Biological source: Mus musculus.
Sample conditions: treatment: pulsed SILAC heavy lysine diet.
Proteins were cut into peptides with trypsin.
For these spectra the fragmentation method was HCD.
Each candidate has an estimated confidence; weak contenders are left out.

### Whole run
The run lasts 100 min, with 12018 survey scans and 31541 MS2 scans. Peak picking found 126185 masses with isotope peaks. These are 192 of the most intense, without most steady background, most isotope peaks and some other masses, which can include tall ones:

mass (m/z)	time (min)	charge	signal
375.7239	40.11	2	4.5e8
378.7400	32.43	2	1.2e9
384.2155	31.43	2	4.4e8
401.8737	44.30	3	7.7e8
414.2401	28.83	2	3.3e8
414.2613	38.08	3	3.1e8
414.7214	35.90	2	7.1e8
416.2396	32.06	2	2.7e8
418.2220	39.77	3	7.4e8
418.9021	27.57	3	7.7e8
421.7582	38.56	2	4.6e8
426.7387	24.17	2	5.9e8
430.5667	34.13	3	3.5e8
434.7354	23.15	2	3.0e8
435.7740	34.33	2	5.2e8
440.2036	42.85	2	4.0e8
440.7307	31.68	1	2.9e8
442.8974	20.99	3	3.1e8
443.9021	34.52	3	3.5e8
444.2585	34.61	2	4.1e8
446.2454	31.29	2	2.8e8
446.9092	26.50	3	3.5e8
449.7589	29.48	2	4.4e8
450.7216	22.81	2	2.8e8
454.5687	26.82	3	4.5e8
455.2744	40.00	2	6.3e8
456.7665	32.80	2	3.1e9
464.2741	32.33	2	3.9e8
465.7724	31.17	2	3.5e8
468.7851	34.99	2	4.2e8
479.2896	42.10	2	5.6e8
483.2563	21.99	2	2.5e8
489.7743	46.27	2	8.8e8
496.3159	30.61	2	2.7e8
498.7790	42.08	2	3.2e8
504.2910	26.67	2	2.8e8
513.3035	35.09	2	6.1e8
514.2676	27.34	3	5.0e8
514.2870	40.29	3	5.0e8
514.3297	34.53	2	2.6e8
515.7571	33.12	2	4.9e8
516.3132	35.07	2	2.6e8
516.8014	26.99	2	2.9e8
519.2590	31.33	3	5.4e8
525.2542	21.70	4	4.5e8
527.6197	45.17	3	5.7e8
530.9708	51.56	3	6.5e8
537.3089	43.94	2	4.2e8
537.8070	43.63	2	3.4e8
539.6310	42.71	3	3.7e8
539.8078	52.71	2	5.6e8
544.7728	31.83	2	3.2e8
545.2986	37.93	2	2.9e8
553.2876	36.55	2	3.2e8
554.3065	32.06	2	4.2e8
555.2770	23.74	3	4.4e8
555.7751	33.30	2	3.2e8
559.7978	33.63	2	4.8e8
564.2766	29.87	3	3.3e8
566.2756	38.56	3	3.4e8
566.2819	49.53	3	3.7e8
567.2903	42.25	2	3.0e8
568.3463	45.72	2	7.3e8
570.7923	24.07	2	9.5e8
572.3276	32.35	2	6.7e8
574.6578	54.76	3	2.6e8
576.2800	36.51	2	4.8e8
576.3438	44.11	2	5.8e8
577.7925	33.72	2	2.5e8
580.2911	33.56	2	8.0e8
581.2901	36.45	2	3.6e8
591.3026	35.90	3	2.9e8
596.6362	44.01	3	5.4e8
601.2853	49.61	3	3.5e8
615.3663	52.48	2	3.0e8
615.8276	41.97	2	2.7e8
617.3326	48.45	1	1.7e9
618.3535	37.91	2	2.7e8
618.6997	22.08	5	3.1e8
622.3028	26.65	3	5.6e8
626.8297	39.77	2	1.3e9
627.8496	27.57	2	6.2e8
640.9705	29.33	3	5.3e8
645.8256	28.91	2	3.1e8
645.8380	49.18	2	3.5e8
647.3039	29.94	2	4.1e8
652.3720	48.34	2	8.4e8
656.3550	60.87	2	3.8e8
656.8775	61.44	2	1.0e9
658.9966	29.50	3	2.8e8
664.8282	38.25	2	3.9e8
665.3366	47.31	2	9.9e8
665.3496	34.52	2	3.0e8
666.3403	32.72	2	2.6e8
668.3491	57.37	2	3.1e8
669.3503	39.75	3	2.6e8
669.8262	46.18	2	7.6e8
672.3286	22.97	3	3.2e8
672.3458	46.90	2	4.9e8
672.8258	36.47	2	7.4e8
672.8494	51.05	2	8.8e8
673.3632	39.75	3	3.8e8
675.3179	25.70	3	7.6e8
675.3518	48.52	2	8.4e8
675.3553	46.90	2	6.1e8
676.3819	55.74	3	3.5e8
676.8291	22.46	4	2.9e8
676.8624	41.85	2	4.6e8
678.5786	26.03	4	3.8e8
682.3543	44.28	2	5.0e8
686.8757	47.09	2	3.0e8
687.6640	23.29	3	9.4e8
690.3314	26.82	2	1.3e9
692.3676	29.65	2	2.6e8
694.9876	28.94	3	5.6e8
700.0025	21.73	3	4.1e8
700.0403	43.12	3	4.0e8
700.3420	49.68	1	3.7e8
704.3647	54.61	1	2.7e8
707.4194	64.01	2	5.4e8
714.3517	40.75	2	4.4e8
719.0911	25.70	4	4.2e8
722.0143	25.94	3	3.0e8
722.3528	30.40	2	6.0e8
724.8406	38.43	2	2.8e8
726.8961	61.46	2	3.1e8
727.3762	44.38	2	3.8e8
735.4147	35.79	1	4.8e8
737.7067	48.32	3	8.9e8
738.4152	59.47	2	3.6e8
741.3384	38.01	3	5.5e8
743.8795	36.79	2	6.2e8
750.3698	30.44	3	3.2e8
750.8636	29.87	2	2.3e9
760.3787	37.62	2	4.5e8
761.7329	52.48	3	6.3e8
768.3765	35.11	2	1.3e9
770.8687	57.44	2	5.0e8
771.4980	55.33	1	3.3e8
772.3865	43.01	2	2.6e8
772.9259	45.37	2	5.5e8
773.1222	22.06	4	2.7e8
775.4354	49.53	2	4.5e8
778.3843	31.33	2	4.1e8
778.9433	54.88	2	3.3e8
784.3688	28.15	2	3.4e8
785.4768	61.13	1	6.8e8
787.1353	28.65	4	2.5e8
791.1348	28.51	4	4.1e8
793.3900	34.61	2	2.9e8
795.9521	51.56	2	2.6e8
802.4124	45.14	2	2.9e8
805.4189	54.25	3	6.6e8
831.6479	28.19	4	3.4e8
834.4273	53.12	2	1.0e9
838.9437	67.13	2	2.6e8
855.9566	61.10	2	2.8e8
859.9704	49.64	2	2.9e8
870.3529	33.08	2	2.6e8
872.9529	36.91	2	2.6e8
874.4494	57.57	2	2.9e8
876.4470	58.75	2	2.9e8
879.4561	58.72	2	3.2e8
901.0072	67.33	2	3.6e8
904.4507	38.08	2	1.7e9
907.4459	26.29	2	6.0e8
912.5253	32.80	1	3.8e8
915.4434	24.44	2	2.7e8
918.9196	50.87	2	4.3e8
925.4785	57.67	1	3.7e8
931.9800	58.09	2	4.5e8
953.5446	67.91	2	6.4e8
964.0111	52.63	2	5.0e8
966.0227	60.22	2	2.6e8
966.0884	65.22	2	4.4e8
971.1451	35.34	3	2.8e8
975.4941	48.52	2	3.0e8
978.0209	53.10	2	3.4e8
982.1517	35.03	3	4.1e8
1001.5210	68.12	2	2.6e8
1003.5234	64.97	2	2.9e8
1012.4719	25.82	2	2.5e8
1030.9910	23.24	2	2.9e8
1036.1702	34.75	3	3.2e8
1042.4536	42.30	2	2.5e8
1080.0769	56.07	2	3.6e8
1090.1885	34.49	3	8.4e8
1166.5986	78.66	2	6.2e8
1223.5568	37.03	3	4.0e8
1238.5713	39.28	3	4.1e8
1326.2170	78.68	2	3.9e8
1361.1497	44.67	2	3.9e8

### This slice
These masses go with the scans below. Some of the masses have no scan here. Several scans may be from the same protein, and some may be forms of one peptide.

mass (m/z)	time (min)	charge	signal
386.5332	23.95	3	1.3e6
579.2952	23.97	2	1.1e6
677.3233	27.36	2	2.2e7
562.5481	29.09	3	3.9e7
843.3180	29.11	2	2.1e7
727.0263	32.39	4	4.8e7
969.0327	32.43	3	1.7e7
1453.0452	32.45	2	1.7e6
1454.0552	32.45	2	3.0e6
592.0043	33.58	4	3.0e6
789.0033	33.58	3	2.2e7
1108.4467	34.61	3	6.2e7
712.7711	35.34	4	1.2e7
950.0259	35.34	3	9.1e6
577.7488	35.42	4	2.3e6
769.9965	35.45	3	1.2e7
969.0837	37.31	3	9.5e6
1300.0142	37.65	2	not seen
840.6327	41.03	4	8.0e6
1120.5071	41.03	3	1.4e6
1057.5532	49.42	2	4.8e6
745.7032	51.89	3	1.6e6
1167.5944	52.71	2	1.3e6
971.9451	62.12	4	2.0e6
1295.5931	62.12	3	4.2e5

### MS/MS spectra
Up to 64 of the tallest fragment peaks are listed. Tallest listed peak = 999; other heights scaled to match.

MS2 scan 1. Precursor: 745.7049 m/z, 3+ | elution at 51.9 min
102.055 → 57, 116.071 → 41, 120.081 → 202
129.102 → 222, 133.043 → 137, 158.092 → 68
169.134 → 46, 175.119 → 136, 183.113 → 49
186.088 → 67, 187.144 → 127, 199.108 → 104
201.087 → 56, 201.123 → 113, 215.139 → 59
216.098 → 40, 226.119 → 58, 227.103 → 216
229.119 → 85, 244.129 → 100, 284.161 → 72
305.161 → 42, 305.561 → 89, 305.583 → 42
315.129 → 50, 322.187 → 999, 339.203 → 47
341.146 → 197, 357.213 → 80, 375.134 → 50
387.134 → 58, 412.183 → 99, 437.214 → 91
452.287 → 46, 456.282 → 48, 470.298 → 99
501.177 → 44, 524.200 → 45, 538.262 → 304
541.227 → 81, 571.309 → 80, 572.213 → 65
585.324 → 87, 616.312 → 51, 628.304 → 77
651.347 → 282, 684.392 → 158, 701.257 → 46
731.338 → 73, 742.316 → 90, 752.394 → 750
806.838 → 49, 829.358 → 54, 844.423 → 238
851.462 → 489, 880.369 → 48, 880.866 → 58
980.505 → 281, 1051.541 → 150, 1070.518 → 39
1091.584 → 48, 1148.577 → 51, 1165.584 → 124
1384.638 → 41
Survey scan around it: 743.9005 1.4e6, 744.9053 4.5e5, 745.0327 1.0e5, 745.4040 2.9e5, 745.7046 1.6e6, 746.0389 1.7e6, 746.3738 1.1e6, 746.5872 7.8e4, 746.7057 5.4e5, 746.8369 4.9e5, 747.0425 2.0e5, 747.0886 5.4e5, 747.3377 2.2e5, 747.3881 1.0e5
Candidate peptides:
1. IDKIDVC(+57.02)PENAEVTLTDFR (firm, 99%)
Fragment annotation:
322.187 y2
752.394 y6
851.462 y7
538.262 y4
651.347 y5
980.505 y8
844.423 b7
227.103 int. PE
120.081 F immonium
341.146 int. PEN
684.392 b6
1051.541 y9
133.043 C(cam) immonium
175.119 y1
187.144 int. TL-CO
1165.584 y10
201.123 a2
199.108 int. PE-CO
244.129 int. DK
470.298 b4
412.183 int. PENA
437.214 y3
585.324 b5
229.119 b2
541.227 int. PENAE
357.213 b3
628.304 b11++
284.161 b5-H2O++
158.092 y1-NH3
186.088 int. NA
215.139 int. TL
387.134 int. C(+57.02)PE
102.055 E immonium
201.087 int. AE
315.129 int. ENA
375.134 int. DVC(+57.02)
456.282 int. KIDV
339.203 b3-H2O
452.287 b4-H2O
501.177 int. C(+57.02)PEN
305.161 y2-NH3
1384.638 b12
1070.518 b9

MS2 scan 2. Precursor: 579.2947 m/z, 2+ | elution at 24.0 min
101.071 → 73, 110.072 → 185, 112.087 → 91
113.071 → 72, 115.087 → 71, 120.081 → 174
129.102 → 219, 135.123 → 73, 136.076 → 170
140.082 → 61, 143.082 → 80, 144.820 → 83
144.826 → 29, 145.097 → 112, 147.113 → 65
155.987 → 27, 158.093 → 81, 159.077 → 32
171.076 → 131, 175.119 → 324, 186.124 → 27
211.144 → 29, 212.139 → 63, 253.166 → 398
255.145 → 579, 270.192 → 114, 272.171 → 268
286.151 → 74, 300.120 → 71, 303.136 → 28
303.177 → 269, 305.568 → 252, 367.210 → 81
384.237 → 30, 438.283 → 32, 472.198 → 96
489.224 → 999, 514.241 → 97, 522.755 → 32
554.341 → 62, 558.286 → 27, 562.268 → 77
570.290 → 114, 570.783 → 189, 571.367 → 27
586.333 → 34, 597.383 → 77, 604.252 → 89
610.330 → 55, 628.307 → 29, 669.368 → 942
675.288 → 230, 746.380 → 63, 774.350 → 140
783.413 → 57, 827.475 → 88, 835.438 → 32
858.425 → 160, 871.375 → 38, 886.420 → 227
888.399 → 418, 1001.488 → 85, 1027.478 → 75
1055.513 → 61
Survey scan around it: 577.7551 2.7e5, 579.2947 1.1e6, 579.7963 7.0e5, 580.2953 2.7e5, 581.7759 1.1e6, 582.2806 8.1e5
Candidate peptides:
1. IRNVADNCPR (firm, 99%)
Fragment annotation:
489.224 y4
669.368 b6
255.145 y2-NH3
888.399 y8
253.166 b2-NH3
175.119 y1
272.171 y2
675.288 y6
886.420 b8
570.783 precursor-NH3++
858.425 a8
774.350 y7
570.290 precursor-H2O++
270.192 b2
514.241 y9-NH3++
472.198 y4-NH3
112.087 R-NH3 immonium
604.252 y5
367.210 b3-NH3
158.093 y1-NH3
1027.478 y9-NH3
554.341 b5
783.413 b7
871.375 y8-NH3
522.755 y9++
384.237 b3

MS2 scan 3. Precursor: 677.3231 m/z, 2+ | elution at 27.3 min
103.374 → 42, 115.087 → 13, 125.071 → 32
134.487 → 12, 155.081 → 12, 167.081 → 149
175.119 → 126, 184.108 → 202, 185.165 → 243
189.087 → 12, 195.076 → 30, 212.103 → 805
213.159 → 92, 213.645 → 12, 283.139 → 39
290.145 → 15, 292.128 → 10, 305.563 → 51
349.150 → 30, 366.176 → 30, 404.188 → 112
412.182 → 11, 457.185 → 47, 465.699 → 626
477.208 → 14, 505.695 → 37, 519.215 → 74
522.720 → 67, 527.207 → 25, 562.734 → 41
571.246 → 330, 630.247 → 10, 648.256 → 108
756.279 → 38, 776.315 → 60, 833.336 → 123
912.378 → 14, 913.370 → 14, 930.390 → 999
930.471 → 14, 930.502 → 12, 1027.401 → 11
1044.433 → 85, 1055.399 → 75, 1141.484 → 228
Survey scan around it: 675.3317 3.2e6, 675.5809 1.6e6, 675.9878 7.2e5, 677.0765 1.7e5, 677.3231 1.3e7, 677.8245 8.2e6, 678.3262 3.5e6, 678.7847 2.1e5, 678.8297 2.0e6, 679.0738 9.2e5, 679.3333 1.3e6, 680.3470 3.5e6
Candidate peptides:
1. LVPNPGQEDNDR (firm, 99%)
Fragment annotation:
930.390 y8
212.103 int. PN
465.699 y8++
571.246 y10++
185.165 a2
1141.484 y10
184.108 int. PN-CO
175.119 y1
833.336 y7
404.188 y3
648.256 y5
213.159 b2
1044.433 y9
519.215 y4
522.720 y9++
776.315 y6
457.185 y8-NH3++
562.734 y10-NH3++
283.139 int. PGQ
366.176 int. PNPG
527.207 int. PGQED
290.145 y2
913.370 y8-NH3
912.378 y8-H2O
155.081 int. PG
1027.401 y9-NH3
412.182 int. PGQE
630.247 y5-H2O

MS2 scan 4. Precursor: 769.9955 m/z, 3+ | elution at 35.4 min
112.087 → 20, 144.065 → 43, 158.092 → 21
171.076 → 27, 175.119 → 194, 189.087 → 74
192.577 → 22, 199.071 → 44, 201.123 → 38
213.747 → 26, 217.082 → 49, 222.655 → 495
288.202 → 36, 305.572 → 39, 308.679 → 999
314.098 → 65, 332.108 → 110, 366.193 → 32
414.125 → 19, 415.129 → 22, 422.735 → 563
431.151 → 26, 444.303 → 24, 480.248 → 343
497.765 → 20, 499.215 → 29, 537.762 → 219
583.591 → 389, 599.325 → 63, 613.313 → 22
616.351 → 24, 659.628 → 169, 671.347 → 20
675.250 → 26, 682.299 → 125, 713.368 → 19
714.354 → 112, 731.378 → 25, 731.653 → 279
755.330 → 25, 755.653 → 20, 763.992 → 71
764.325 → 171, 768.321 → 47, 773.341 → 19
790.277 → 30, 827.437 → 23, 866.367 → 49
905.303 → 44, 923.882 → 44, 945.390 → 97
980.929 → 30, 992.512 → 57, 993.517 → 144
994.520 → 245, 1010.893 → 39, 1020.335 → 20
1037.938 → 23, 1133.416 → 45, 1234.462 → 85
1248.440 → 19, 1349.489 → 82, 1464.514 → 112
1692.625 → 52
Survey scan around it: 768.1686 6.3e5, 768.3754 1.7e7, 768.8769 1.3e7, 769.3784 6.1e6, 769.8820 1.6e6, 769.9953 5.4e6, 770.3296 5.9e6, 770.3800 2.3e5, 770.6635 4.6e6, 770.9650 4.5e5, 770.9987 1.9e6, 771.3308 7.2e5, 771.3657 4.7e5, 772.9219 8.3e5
Candidate peptides:
1. DTDLDGRGDACDDDIDGDRIR (firm, 99%)
Fragment annotation:
308.679 y5++
422.735 y7++
222.655 y3++
480.248 y8++
731.653 y20+++
537.762 y9++
175.119 y1
764.325 precursor-NH3+++
659.628 y18+++
682.299 y12++
1464.514 b14
714.354 y6-NH3
332.108 b3
945.390 b9
1234.462 b12
1349.489 b13
189.087 a2
763.992 precursor-H2O+++
314.098 b3-H2O
599.325 y5-NH3
1692.625 b16
217.082 b2
866.367 y16-NH3++
768.321 y14++
199.071 b2-H2O
923.882 y17-NH3++
1010.893 b19++
288.202 y2
366.193 y6++
675.250 b13++
755.330 b7-H2O
731.378 y6
616.351 y5
444.303 y3
827.437 y7-NH3
1037.938 y19-NH3++
158.092 y1-NH3
112.087 R-NH3 immonium
773.341 b7
713.368 y6-H2O

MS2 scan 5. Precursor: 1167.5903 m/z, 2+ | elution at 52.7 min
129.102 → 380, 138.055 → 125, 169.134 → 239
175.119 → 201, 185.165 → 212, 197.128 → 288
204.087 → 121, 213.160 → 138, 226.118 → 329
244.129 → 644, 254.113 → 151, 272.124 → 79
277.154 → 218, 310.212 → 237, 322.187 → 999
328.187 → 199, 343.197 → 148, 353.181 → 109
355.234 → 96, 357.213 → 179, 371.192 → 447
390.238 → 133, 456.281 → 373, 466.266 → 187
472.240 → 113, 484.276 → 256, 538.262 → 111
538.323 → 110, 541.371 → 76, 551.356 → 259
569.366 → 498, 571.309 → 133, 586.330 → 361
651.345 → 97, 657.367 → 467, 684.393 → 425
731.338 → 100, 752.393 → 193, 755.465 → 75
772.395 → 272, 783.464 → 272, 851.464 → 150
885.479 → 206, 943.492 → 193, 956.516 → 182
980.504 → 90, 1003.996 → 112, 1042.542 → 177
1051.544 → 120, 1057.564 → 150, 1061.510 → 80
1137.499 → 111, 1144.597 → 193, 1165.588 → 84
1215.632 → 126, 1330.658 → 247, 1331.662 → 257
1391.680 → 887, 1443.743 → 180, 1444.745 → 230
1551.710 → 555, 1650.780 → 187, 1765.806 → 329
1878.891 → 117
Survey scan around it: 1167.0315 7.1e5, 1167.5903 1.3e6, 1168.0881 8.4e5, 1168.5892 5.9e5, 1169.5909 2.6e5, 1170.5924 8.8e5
Relative to scan 1, the neutral mass is about 99.07 Da heavier. The peaks in common include scan 1's y2, y4, y5, y6, y7, y8, y9 and y10. Shifted by that mass: that scan's b2 to 328.187 (b3 here), b3 to 456.281 (b4 here), b4 to 569.366 (b5 here), b5 to 684.393 (b6 here), b6 to 783.464 (b7 here).
Candidate peptides:
1. VIDKIDVC(+57.02)PENAEVTLTDFR (firm, 99%)
Fragment annotation:
322.187 y2
1391.680 y12
244.129 int. DK
1551.710 y13
569.366 b5
684.393 b6
456.281 b4
1765.806 y15
783.464 b7
551.356 b5-H2O
185.165 a2
175.119 y1
328.187 b3
943.492 b8
752.393 y6
1650.780 y14
357.213 int. IDK
851.464 y7
213.160 b2
1051.544 y9
1878.891 y16
472.240 int. DKID
1003.996 y17++
538.262 y4
651.345 y5
980.504 y8
1165.588 y10
1061.510 y18++
541.371 a5
755.465 a7

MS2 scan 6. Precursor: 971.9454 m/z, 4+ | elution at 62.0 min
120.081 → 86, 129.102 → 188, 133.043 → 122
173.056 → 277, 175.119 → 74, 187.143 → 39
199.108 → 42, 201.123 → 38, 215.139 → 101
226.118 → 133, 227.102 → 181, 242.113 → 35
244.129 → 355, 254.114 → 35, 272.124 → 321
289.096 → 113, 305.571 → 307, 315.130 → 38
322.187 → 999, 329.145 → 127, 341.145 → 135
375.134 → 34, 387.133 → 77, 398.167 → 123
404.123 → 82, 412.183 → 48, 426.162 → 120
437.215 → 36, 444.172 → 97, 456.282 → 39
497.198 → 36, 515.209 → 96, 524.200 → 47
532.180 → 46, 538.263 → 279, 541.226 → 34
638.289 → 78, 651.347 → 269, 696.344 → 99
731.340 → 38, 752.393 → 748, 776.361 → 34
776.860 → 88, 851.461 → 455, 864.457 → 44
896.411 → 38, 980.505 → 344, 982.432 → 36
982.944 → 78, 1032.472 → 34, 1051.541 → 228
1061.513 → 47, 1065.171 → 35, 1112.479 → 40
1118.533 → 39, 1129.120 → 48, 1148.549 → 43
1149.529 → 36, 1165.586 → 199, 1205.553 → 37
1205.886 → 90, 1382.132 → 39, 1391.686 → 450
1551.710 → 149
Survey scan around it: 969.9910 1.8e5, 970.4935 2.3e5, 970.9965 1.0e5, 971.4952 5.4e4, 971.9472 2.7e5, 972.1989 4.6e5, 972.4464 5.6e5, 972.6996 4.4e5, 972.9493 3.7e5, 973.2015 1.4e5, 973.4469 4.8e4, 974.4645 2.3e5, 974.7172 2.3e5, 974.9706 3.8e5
Relative to scan 5, this peptide measures about 1550.59 Da heavier. Recurring here: that scan's y6, y7, y8, y9, y10, y12, y13 and y18++.
Candidate peptides:
1. DGVGDAC(+57.02)QGDFDADKVIDKIDVC(+57.02)PENAEVTLTDFR (firm, 99%)
Fragment annotation:
322.187 y2
752.393 y6
851.461 y7
1391.686 y12
244.129 a3
980.505 y8
272.124 b3
538.263 y4
173.056 b2
651.347 y5
1051.541 y9
1165.586 y10
227.102 int. PE
1551.710 y13
341.145 int. PEN
329.145 b4
133.043 C(cam) immonium
426.162 b5-H2O
289.096 int. C(+57.02)Q
215.139 int. TL
696.344 y12++
444.172 b5
515.209 b6
120.081 F immonium
404.123 int. GDAC(+57.02)
387.133 int. C(+57.02)PE
175.119 y1
412.183 int. PENA
1061.513 y18++
1148.549 y10-NH3
199.108 int. PE-CO
456.282 int. DKVI
187.143 int. TL-CO
201.123 int. VT
315.130 int. ENA
497.198 b6-H2O
437.215 y3
254.114 b3-H2O
541.226 int. PENAE
776.361 y13++
375.134 int. DVC(+57.02)

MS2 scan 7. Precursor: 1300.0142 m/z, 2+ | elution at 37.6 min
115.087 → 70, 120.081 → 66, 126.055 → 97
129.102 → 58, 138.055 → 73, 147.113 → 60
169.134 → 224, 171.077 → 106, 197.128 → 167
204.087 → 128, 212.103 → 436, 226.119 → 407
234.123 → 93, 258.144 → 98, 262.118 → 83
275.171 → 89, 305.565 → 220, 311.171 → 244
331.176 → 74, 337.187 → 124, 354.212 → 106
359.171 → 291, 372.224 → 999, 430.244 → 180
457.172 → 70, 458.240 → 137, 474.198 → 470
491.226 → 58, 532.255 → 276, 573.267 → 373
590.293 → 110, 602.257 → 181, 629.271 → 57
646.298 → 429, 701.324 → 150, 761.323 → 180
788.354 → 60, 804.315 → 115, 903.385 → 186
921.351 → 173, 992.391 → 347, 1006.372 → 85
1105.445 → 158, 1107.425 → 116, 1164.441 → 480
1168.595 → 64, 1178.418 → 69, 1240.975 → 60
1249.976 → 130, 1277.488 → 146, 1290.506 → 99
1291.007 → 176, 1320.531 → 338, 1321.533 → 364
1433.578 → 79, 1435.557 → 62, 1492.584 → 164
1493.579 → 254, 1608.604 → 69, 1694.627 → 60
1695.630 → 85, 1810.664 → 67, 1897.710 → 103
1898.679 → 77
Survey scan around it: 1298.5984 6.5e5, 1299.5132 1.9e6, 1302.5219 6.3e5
Candidate peptides:
1. VPNFDQSDSDGDGVGDAC(+57.02)DNC(+57.02)PQK selected as M+2 (firm, 99%)
Fragment annotation:
372.224 y3
1164.441 y10
474.198 int. PNFD
212.103 int. PN
646.298 y5
226.119 int. PQ
573.267 b5
1321.533 y12 M+1
992.391 y8
1320.531 y12
359.171 int. PNF
532.255 y4
1493.579 y14 M+1
311.171 b3
169.134 a2
903.385 b8
602.257 int. PNFDQ
761.323 y6
430.244 a4
1291.007 precursor-NH3++ M+1
921.351 y7
197.128 b2
1492.584 y14
1105.445 b10
701.324 b6
1277.488 b12
458.240 b4
1107.425 y9
354.212 y3-H2O
1290.506 precursor-NH3++
258.144 y2-NH3
234.123 int. NF-CO
275.171 y2
1695.630 y16 M+1
262.118 int. NF
1433.578 b14
120.081 F immonium
1435.557 y13
788.354 b7
1694.627 y16
147.113 y1
129.102 y1-H2O
629.271 y5-NH3

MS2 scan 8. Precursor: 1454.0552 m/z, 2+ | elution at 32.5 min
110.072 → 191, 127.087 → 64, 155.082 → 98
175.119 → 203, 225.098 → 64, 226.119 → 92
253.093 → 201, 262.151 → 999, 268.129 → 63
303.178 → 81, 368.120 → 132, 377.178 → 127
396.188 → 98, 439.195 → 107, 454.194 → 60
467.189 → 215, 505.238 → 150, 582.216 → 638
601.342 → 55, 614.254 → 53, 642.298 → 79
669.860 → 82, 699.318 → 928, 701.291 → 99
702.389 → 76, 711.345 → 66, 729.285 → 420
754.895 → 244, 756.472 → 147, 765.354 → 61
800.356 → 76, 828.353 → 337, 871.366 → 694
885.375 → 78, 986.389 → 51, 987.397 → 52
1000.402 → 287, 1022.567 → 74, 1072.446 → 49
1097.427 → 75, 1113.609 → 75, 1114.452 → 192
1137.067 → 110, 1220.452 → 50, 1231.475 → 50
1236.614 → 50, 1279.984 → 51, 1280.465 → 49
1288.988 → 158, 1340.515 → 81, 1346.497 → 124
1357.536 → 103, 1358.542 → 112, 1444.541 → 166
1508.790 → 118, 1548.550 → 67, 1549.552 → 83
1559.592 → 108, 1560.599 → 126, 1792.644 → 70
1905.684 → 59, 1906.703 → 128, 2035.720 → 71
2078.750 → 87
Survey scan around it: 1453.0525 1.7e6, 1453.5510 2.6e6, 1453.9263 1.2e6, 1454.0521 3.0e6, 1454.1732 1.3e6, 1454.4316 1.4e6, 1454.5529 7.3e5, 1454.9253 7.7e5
Candidate peptides:
1. DVDHDFVGDAC(+57.02)DSDQ(+0.98)DQDGDGHQDSR selected as M+1 (tentative, 50%)
2. DVDHDFVGDAC(+57.02)DSDQDQDGDGHQDSR selected as M+2 (tentative, 40%)
Either deamidation, or the instrument picked a heavier isotope.
Fragment annotation (top candidate):
262.151 y2
699.318 y6
871.366 y8
582.216 b5
729.285 b6
828.353 b7
1000.402 b9
467.189 b4
175.119 y1
253.093 int. DH
1114.452 y10
110.072 H immonium
1444.541 precursor-H2O++
1288.988 y23++
505.238 y4
368.120 int. DHD
377.178 y3
1346.497 b12
439.195 a4
701.291 a6
1549.552 b14 M+1
1340.515 y12-H2O
642.298 y5
885.375 b8
800.356 a7
1097.427 y10-NH3
2035.720 b18
1548.550 b14
225.098 int. DH-CO
987.397 y9 M+1
1279.984 y23-H2O++
986.389 y9
1231.475 b11
1220.452 y22++
1280.465 y23-NH3++

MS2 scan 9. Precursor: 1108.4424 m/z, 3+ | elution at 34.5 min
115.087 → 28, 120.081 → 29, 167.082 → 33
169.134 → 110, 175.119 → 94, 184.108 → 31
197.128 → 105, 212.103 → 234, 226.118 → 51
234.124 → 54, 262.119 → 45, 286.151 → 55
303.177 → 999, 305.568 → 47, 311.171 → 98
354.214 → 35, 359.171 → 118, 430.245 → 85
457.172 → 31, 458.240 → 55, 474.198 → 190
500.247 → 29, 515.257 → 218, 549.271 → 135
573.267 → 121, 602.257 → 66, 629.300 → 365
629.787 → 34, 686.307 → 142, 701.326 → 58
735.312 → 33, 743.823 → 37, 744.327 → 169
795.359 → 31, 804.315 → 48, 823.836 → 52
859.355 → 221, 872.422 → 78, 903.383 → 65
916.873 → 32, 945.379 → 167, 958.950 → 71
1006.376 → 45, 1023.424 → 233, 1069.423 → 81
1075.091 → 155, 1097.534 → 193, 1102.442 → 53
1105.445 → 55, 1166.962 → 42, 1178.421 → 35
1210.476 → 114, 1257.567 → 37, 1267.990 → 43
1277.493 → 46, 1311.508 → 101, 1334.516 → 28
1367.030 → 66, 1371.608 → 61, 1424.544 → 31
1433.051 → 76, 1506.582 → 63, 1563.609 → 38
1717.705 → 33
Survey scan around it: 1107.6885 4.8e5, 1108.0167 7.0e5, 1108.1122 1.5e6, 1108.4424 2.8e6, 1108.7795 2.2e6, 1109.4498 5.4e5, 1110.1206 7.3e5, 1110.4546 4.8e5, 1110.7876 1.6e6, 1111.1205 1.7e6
Candidate peptides:
1. VPNFDQSDSDGDGVGDAC(+57.02)DNC(+57.02)PQKDNPDQR selected as M+1 (good, 90%)
Fragment annotation:
303.177 y2
629.300 y5
212.103 int. PN
1023.424 y18++
859.355 y14++
515.257 y4
1097.534 y9
474.198 int. PNFD
744.327 y6
945.379 y16++
1075.091 y29+++
686.307 y11++
549.271 y9++
573.267 b5
359.171 int. PNF
1210.476 y22++
169.134 a2
197.128 b2
1311.508 y24++
311.171 b3
175.119 y1
430.245 a4
872.422 y7
1433.051 y26++
602.257 int. PNFDQ
1367.030 y25-NH3++
903.383 b8
1506.582 y27++
1371.608 y11
701.326 b6
286.151 y2-NH3
458.240 b4
1105.445 b10
234.124 int. NF-CO
1102.442 precursor-NH3+++
823.836 y13++
226.118 int. PQ
1277.493 b12
262.119 int. NF
1267.990 y23++
1166.962 y21++
1563.609 y28++
743.823 y12++
1257.567 y10
354.214 int. PQK
735.312 y12-NH3++
1717.705 y14
916.873 y15++
184.108 int. PN-CO
1424.544 y26-NH3++
120.081 F immonium
1334.516 b13

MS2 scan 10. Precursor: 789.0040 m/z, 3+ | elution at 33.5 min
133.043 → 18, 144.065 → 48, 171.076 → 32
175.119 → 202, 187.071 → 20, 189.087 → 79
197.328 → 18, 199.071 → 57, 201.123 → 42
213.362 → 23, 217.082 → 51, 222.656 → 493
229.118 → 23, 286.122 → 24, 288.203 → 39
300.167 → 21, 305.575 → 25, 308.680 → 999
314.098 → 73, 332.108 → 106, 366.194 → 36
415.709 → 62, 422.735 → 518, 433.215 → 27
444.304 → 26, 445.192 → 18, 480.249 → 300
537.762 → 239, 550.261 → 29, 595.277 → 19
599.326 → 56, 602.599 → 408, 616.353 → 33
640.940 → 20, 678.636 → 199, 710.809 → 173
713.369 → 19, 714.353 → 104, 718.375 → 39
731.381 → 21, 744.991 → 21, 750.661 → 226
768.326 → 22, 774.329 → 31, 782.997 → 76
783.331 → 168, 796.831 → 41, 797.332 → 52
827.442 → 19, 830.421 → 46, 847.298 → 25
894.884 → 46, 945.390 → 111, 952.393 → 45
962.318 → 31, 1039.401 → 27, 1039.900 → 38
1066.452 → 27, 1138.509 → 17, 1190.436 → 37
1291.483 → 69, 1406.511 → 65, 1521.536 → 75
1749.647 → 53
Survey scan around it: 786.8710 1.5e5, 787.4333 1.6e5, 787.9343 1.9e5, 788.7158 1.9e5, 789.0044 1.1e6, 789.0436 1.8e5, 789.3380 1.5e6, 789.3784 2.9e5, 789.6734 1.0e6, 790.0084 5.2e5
Relative to scan 4, the neutral mass is about 57.03 Da heavier. Recurring here: that scan's y3++, y5, y5++, y6, y6++, y7++, y8++ and y9++. Moved by the same mass, divided by the ion's charge: that scan's b12 to 1291.483, b13 to 1406.511, b14 to 1521.536, b16 to 1749.647, b19++ to 1039.401.
Candidate peptides:
1. DTDLDGRGDAC(+57.02)DDDIDGDRIR (firm, 99%)
Fragment annotation:
308.680 y5++
422.735 y7++
222.656 y3++
480.249 y8++
537.762 y9++
750.661 y20+++
175.119 y1
678.636 y18+++
710.809 y12++
783.331 precursor-NH3+++
945.390 b9
332.108 b3
714.353 y6-NH3
189.087 a2
782.997 precursor-H2O+++
1521.536 b14
314.098 b3-H2O
1291.483 b12
1406.511 b13
199.071 b2-H2O
599.326 y5-NH3
1749.647 b16
797.332 y14++ M+1
217.082 b2
894.884 y16-NH3++
952.393 y17-NH3++
201.123 int. DL-CO
796.831 y14++
288.203 y2
1039.900 b19++ M+1
366.194 y6++
616.353 y5
1039.401 b19++
1066.452 y19-NH3++
444.304 y3
229.118 int. DL
768.326 y13++
731.381 y6
300.167 y5-NH3++
187.071 int. DA
595.277 y10++
713.369 y6-H2O
827.442 y7-NH3
445.192 b4
133.043 C(cam) immonium

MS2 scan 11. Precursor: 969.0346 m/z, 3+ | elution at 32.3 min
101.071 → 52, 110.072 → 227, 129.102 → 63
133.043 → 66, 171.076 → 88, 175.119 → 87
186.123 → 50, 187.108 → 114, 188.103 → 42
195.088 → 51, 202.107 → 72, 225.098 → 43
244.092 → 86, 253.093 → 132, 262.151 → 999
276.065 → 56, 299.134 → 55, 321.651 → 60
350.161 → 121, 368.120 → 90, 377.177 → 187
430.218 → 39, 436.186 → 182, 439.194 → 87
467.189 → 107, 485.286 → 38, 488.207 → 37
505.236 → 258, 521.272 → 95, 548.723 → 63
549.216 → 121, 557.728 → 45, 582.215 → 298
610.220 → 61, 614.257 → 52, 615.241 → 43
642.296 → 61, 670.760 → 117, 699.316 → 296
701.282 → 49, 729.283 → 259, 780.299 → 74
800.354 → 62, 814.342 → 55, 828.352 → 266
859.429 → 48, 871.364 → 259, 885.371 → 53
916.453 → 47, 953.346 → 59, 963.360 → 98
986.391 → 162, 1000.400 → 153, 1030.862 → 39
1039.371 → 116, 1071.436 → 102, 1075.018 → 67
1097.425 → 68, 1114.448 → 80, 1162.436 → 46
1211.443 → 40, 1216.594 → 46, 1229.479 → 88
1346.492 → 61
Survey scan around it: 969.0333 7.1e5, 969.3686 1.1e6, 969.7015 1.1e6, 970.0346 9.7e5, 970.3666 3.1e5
Candidate peptides:
1. DVDHDFVGDAC(+57.02)DSDQDQDGDGHQDSR (firm, 99%)
Fragment annotation:
262.151 y2
582.215 b5
699.316 y6
828.352 b7
871.364 y8
729.283 b6
505.236 y4
110.072 H immonium
377.177 y3
436.186 y8++
986.391 y9
1000.400 b9
253.093 int. DH
350.161 y6++
549.216 y10-NH3++
670.760 y12-NH3++
1039.371 y19++
187.108 a2
467.189 b4
1071.436 b10
963.360 precursor-NH3+++
368.120 int. DHD
1229.479 y11
175.119 y1
439.194 a4
244.092 int. DQ
1114.448 y10
780.299 y14++
1097.425 y10-NH3
133.043 C(cam) immonium
548.723 y10-H2O++
800.354 a7
1346.492 b12
642.296 y5
321.651 y5++
953.346 y17++
276.065 int. C(+57.02)D
814.342 y7
885.371 b8
101.071 Q immonium
195.088 int. GH
701.282 a6
1162.436 y21++
557.728 y10++
225.098 int. DH-CO
615.241 y11++
1030.862 y19-NH3++
488.207 y4-NH3

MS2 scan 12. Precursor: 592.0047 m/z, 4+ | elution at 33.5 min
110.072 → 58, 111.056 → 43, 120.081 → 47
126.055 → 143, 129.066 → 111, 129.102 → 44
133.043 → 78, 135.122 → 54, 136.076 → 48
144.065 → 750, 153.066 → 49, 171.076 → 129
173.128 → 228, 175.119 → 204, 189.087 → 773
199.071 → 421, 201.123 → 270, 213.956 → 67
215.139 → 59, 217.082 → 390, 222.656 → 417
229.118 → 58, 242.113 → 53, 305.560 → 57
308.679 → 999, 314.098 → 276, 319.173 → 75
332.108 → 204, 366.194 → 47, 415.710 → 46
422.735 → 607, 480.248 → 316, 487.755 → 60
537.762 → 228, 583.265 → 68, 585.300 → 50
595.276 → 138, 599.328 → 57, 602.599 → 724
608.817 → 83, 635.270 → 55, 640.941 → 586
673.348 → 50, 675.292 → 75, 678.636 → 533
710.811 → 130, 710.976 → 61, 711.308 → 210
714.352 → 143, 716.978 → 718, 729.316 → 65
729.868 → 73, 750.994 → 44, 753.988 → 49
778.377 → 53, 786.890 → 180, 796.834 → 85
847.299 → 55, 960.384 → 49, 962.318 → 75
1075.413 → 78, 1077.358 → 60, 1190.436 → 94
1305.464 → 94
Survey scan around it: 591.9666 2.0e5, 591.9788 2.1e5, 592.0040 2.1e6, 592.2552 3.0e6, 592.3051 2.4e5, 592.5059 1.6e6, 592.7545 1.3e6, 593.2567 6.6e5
The same neutral mass as scan 10, at another charge and at about the same time. Recurring here: scan 10's y6++, y7++, y8++, y9++, y10++, y12++, y14++ and y18+++.
Candidate peptides:
1. DTDLDGRGDAC(+57.02)DDDIDGDRIR (firm, 99%)
Fragment annotation:
308.679 y5++
189.087 a2
602.599 y16+++
716.978 y19+++
422.735 y7++
640.941 y17+++
678.636 y18+++
199.071 b2-H2O
222.656 y3++
217.082 b2
480.248 y8++
314.098 b3-H2O
201.123 int. DL-CO
537.762 y9++
711.308 y12++ M+1
175.119 y1
332.108 b3
714.352 y6-NH3
595.276 y10++
710.811 y12++
796.834 y14++
133.043 C(cam) immonium
675.292 y11++
229.118 int. DL
599.328 y5-NH3
366.194 y6++

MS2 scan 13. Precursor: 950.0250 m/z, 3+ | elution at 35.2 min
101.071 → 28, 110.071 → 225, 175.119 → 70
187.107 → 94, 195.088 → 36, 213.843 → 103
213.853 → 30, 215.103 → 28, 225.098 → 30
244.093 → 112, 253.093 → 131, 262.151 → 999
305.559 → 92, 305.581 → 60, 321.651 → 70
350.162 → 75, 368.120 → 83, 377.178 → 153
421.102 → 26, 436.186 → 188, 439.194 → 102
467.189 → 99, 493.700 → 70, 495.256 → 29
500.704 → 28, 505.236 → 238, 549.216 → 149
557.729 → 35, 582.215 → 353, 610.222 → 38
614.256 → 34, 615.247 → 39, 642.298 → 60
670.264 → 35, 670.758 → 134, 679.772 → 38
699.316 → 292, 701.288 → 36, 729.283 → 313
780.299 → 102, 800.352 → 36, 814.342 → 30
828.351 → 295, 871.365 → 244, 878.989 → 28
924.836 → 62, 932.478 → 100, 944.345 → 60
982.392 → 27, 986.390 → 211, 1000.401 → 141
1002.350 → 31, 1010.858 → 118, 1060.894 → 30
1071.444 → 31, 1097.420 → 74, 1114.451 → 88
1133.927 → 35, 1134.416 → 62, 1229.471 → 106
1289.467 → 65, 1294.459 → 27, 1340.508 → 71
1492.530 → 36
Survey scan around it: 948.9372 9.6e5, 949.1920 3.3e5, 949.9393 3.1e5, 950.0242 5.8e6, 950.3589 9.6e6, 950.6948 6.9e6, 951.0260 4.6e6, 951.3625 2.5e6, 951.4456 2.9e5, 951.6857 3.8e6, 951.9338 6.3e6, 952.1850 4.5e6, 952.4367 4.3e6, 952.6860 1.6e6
Relative to scan 11, this peptide measures about 57.03 Da lighter. Shared peaks include that scan's y8, y8++, y9, y10, y10++, y11, y11++ and y14++. Moved by the same mass, divided by the ion's charge: scan 11's b12 to 1289.467, y17++ to 924.836, y19++ to 1010.858, y21++ to 1133.927.
Candidate peptides:
1. DVDHDFVGDACDSDQDQDGDGHQDSR (firm, 99%)
Fragment annotation:
262.151 y2
582.215 b5
729.283 b6
828.351 b7
699.316 y6
871.365 y8
505.236 y4
110.071 H immonium
986.390 y9
436.186 y8++
377.178 y3
549.216 y10-NH3++
1000.401 b9
670.758 y12-NH3++
253.093 int. DH
1010.858 y19++
244.093 int. DQ
1229.471 y11
439.194 a4
780.299 y14++
467.189 b4
187.107 a2
1114.451 y10
368.120 int. DHD
350.162 y6++
1097.420 y10-NH3
1340.508 y12-NH3
321.651 y5++
175.119 y1
493.700 y9++
1289.467 b12
1134.416 y21++ M+1
924.836 y17++
944.345 precursor-NH3+++
642.298 y5
615.247 y11++
800.352 a7
195.088 int. GH
701.288 a6
557.729 y10++
670.264 y12-H2O++
1133.927 y21++
1002.350 y19-NH3++
1071.444 b10
225.098 int. DH-CO
814.342 y7
101.071 Q immonium
500.704 b9++
215.103 b2
982.392 b9-H2O
421.102 int. CDSD

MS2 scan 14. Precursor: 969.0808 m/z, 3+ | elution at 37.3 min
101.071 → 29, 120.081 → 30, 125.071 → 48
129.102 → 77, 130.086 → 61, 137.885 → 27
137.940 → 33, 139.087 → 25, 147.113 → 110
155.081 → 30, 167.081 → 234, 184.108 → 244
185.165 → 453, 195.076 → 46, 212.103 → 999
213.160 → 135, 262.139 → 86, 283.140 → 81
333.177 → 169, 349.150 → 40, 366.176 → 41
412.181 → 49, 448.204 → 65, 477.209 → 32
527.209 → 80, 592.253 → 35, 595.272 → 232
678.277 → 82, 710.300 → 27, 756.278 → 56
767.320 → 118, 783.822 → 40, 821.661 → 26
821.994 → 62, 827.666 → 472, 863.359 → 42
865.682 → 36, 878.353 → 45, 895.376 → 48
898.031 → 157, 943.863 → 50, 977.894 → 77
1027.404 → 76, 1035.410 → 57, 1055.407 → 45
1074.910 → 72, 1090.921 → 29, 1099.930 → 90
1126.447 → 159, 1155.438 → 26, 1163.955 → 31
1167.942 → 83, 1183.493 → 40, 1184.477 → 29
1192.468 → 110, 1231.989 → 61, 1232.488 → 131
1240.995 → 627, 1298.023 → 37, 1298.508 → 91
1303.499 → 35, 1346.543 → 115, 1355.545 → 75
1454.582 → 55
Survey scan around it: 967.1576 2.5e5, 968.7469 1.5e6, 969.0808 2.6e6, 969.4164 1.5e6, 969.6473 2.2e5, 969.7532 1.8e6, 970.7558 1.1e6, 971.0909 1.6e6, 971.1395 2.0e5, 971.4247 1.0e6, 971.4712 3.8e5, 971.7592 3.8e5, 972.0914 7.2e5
Candidate peptides:
1. LVPNPGQEDNDRDGVGDAC(+57.02)QGDFDADK selected as M+1 (good, 85%)
Fragment annotation:
212.103 int. PN
1240.995 y23++
185.165 a2
184.108 int. PN-CO
595.272 y5
333.177 y3
1126.447 y10
898.031 y25+++
213.160 b2
1232.488 y23-NH3++
767.320 y7
1346.543 y25++
1192.468 y22++
147.113 y1
1298.508 y24++ M+1
1099.930 y20++
262.139 y2
283.140 int. PGQ
527.209 int. PGQED
977.894 y18++
129.102 y1-H2O
448.204 y4
1231.989 y23-H2O++
130.086 y1-NH3
1035.410 y19++
1454.582 y14
412.181 int. PGQE
895.376 y8
1055.407 y9
878.353 y8-NH3
863.359 y16++
366.176 int. PNPG
1298.023 y24++
865.682 y24+++
1163.955 y21++
120.081 F immonium
155.081 int. PG
101.071 Q immonium
1090.921 y20-H2O++
710.300 y6
1155.438 y21-NH3++

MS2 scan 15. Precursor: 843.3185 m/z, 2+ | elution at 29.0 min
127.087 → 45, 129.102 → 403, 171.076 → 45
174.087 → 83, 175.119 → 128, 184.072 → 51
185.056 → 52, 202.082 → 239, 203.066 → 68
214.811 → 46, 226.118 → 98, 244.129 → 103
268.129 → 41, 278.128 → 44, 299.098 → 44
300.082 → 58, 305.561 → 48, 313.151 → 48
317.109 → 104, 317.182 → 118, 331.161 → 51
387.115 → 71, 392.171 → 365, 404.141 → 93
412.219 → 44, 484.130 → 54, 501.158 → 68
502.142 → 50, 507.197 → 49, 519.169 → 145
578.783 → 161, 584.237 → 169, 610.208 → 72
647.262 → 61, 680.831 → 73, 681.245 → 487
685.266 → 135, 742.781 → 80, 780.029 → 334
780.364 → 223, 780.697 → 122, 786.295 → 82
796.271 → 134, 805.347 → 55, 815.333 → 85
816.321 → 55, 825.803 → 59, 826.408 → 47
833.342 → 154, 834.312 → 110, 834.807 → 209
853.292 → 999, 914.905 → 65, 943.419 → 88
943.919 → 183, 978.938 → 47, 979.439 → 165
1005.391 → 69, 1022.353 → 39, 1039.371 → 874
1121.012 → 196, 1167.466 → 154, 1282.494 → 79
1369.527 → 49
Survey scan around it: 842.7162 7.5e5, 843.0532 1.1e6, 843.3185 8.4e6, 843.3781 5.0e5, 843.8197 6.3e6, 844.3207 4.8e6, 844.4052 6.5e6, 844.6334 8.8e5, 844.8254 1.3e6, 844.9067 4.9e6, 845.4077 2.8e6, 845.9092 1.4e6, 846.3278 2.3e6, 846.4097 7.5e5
Candidate peptides:
1. NSDSDKWGDACDNCR (firm, 99%)
Fragment annotation:
853.292 y8
1039.371 y9
681.245 y6
392.171 y3
202.082 b2
834.807 precursor-NH3++
584.237 y10++
833.342 b7
1167.466 y10
519.169 b5
685.266 y12++
796.271 y7
175.119 y1
834.312 precursor-H2O++
317.109 b3
244.129 int. DK
404.141 b4
815.333 b7-H2O
174.087 a2
786.295 y14++
742.781 y13++
1282.494 y11
610.208 y5
387.115 b4-NH3
1005.391 b9
501.158 b5-H2O
203.066 int. SD
647.262 b6
300.082 b3-NH3
805.347 a7
816.321 b7-NH3
185.056 b2-NH3
331.161 int. SDK
184.072 b2-H2O
502.142 b5-NH3
1369.527 y12
507.197 y4
313.151 int. SDK-H2O
299.098 b3-H2O
278.128 y2
1022.353 y9-NH3

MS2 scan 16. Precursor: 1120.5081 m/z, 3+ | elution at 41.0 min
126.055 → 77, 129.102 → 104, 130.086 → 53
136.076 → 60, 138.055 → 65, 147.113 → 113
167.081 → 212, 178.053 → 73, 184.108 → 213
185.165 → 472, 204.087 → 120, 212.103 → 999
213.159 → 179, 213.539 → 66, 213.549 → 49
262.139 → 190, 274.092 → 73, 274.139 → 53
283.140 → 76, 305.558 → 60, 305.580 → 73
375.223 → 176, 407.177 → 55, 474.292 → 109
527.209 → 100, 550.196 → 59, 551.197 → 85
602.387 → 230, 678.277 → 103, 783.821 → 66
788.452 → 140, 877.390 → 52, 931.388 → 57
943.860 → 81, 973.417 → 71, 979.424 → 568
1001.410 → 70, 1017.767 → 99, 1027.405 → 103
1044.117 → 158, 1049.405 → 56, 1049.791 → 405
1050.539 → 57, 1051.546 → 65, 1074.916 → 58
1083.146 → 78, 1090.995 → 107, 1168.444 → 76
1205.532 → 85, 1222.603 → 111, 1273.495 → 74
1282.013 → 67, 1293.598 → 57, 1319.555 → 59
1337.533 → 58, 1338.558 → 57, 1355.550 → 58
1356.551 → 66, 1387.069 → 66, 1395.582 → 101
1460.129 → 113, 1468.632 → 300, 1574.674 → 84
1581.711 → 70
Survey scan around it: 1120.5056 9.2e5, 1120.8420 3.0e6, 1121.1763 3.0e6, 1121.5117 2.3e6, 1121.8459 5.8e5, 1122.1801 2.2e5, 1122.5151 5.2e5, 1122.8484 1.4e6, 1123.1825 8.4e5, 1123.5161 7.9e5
Candidate peptides:
1. LVPNPGQEDNDRDGVGDAC(+57.02)QGDFDADKVIDK (good, 90%)
Fragment annotation:
185.165 a2
1049.791 y29+++
1468.632 y27++
602.387 y5
262.139 y2
213.159 b2
375.223 y3
788.452 y7
147.113 y1
1460.129 y27-NH3++
1222.603 y11
474.292 y4
1090.995 y20++
129.102 y1-H2O
527.209 int. PGQED
1205.532 y22++
283.140 int. PGQ
1581.711 y14
1051.546 y9 M+1
1050.539 y9
130.086 y1-NH3
877.390 y16++

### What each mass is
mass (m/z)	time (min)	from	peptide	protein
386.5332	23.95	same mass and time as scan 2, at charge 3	IRNVADNCPR	Comp
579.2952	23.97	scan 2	IRNVADNCPR	Comp
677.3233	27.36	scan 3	LVPNPGQEDNDR	Comp
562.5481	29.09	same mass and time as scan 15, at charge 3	NSDSDKWGDACDNCR	Comp
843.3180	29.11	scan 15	NSDSDKWGDACDNCR	Comp
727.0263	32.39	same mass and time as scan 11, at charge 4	DVDHDFVGDAC(+57.02)DSDQDQDGDGHQDSR	Comp
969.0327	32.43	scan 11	DVDHDFVGDAC(+57.02)DSDQDQDGDGHQDSR	Comp
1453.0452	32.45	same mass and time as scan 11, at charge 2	DVDHDFVGDAC(+57.02)DSDQDQDGDGHQDSR	Comp
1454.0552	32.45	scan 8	DVDHDFVGDAC(+57.02)DSDQ(+0.98)DQDGDGHQDSR selected as M+1 (uncertain)	Comp
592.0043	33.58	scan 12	DTDLDGRGDAC(+57.02)DDDIDGDRIR	Comp
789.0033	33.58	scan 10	DTDLDGRGDAC(+57.02)DDDIDGDRIR	Comp
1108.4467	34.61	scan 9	VPNFDQSDSDGDGVGDAC(+57.02)DNC(+57.02)PQKDNPDQR selected as M+1	Comp
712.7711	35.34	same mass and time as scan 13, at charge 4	DVDHDFVGDACDSDQDQDGDGHQDSR	Comp
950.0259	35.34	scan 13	DVDHDFVGDACDSDQDQDGDGHQDSR	Comp
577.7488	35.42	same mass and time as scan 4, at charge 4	DTDLDGRGDACDDDIDGDRIR	Comp
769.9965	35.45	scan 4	DTDLDGRGDACDDDIDGDRIR	Comp
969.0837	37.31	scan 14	LVPNPGQEDNDRDGVGDAC(+57.02)QGDFDADK selected as M+1	Comp
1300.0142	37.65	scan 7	VPNFDQSDSDGDGVGDAC(+57.02)DNC(+57.02)PQK selected as M+2	Comp
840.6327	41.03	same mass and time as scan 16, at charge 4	LVPNPGQEDNDRDGVGDAC(+57.02)QGDFDADKVIDK	Comp
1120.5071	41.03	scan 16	LVPNPGQEDNDRDGVGDAC(+57.02)QGDFDADKVIDK	Comp
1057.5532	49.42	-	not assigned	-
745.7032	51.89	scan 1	IDKIDVC(+57.02)PENAEVTLTDFR	Comp
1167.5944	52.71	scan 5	VIDKIDVC(+57.02)PENAEVTLTDFR	Comp
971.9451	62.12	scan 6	DGVGDAC(+57.02)QGDFDADKVIDKIDVC(+57.02)PENAEVTLTDFR	Comp
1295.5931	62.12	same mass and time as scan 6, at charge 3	DGVGDAC(+57.02)QGDFDADKVIDKIDVC(+57.02)PENAEVTLTDFR	Comp

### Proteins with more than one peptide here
- Scans 1, 2, 3, 4, 5, 6, 7, 8, 9, 10, 11, 12, 13, 14, 15 and 16: 12 peptides of Cartilage oligomeric matrix protein (Comp, Q9R0G6). These scans cover residues 336-350, 359-443 and 484-530 of its 755 residues.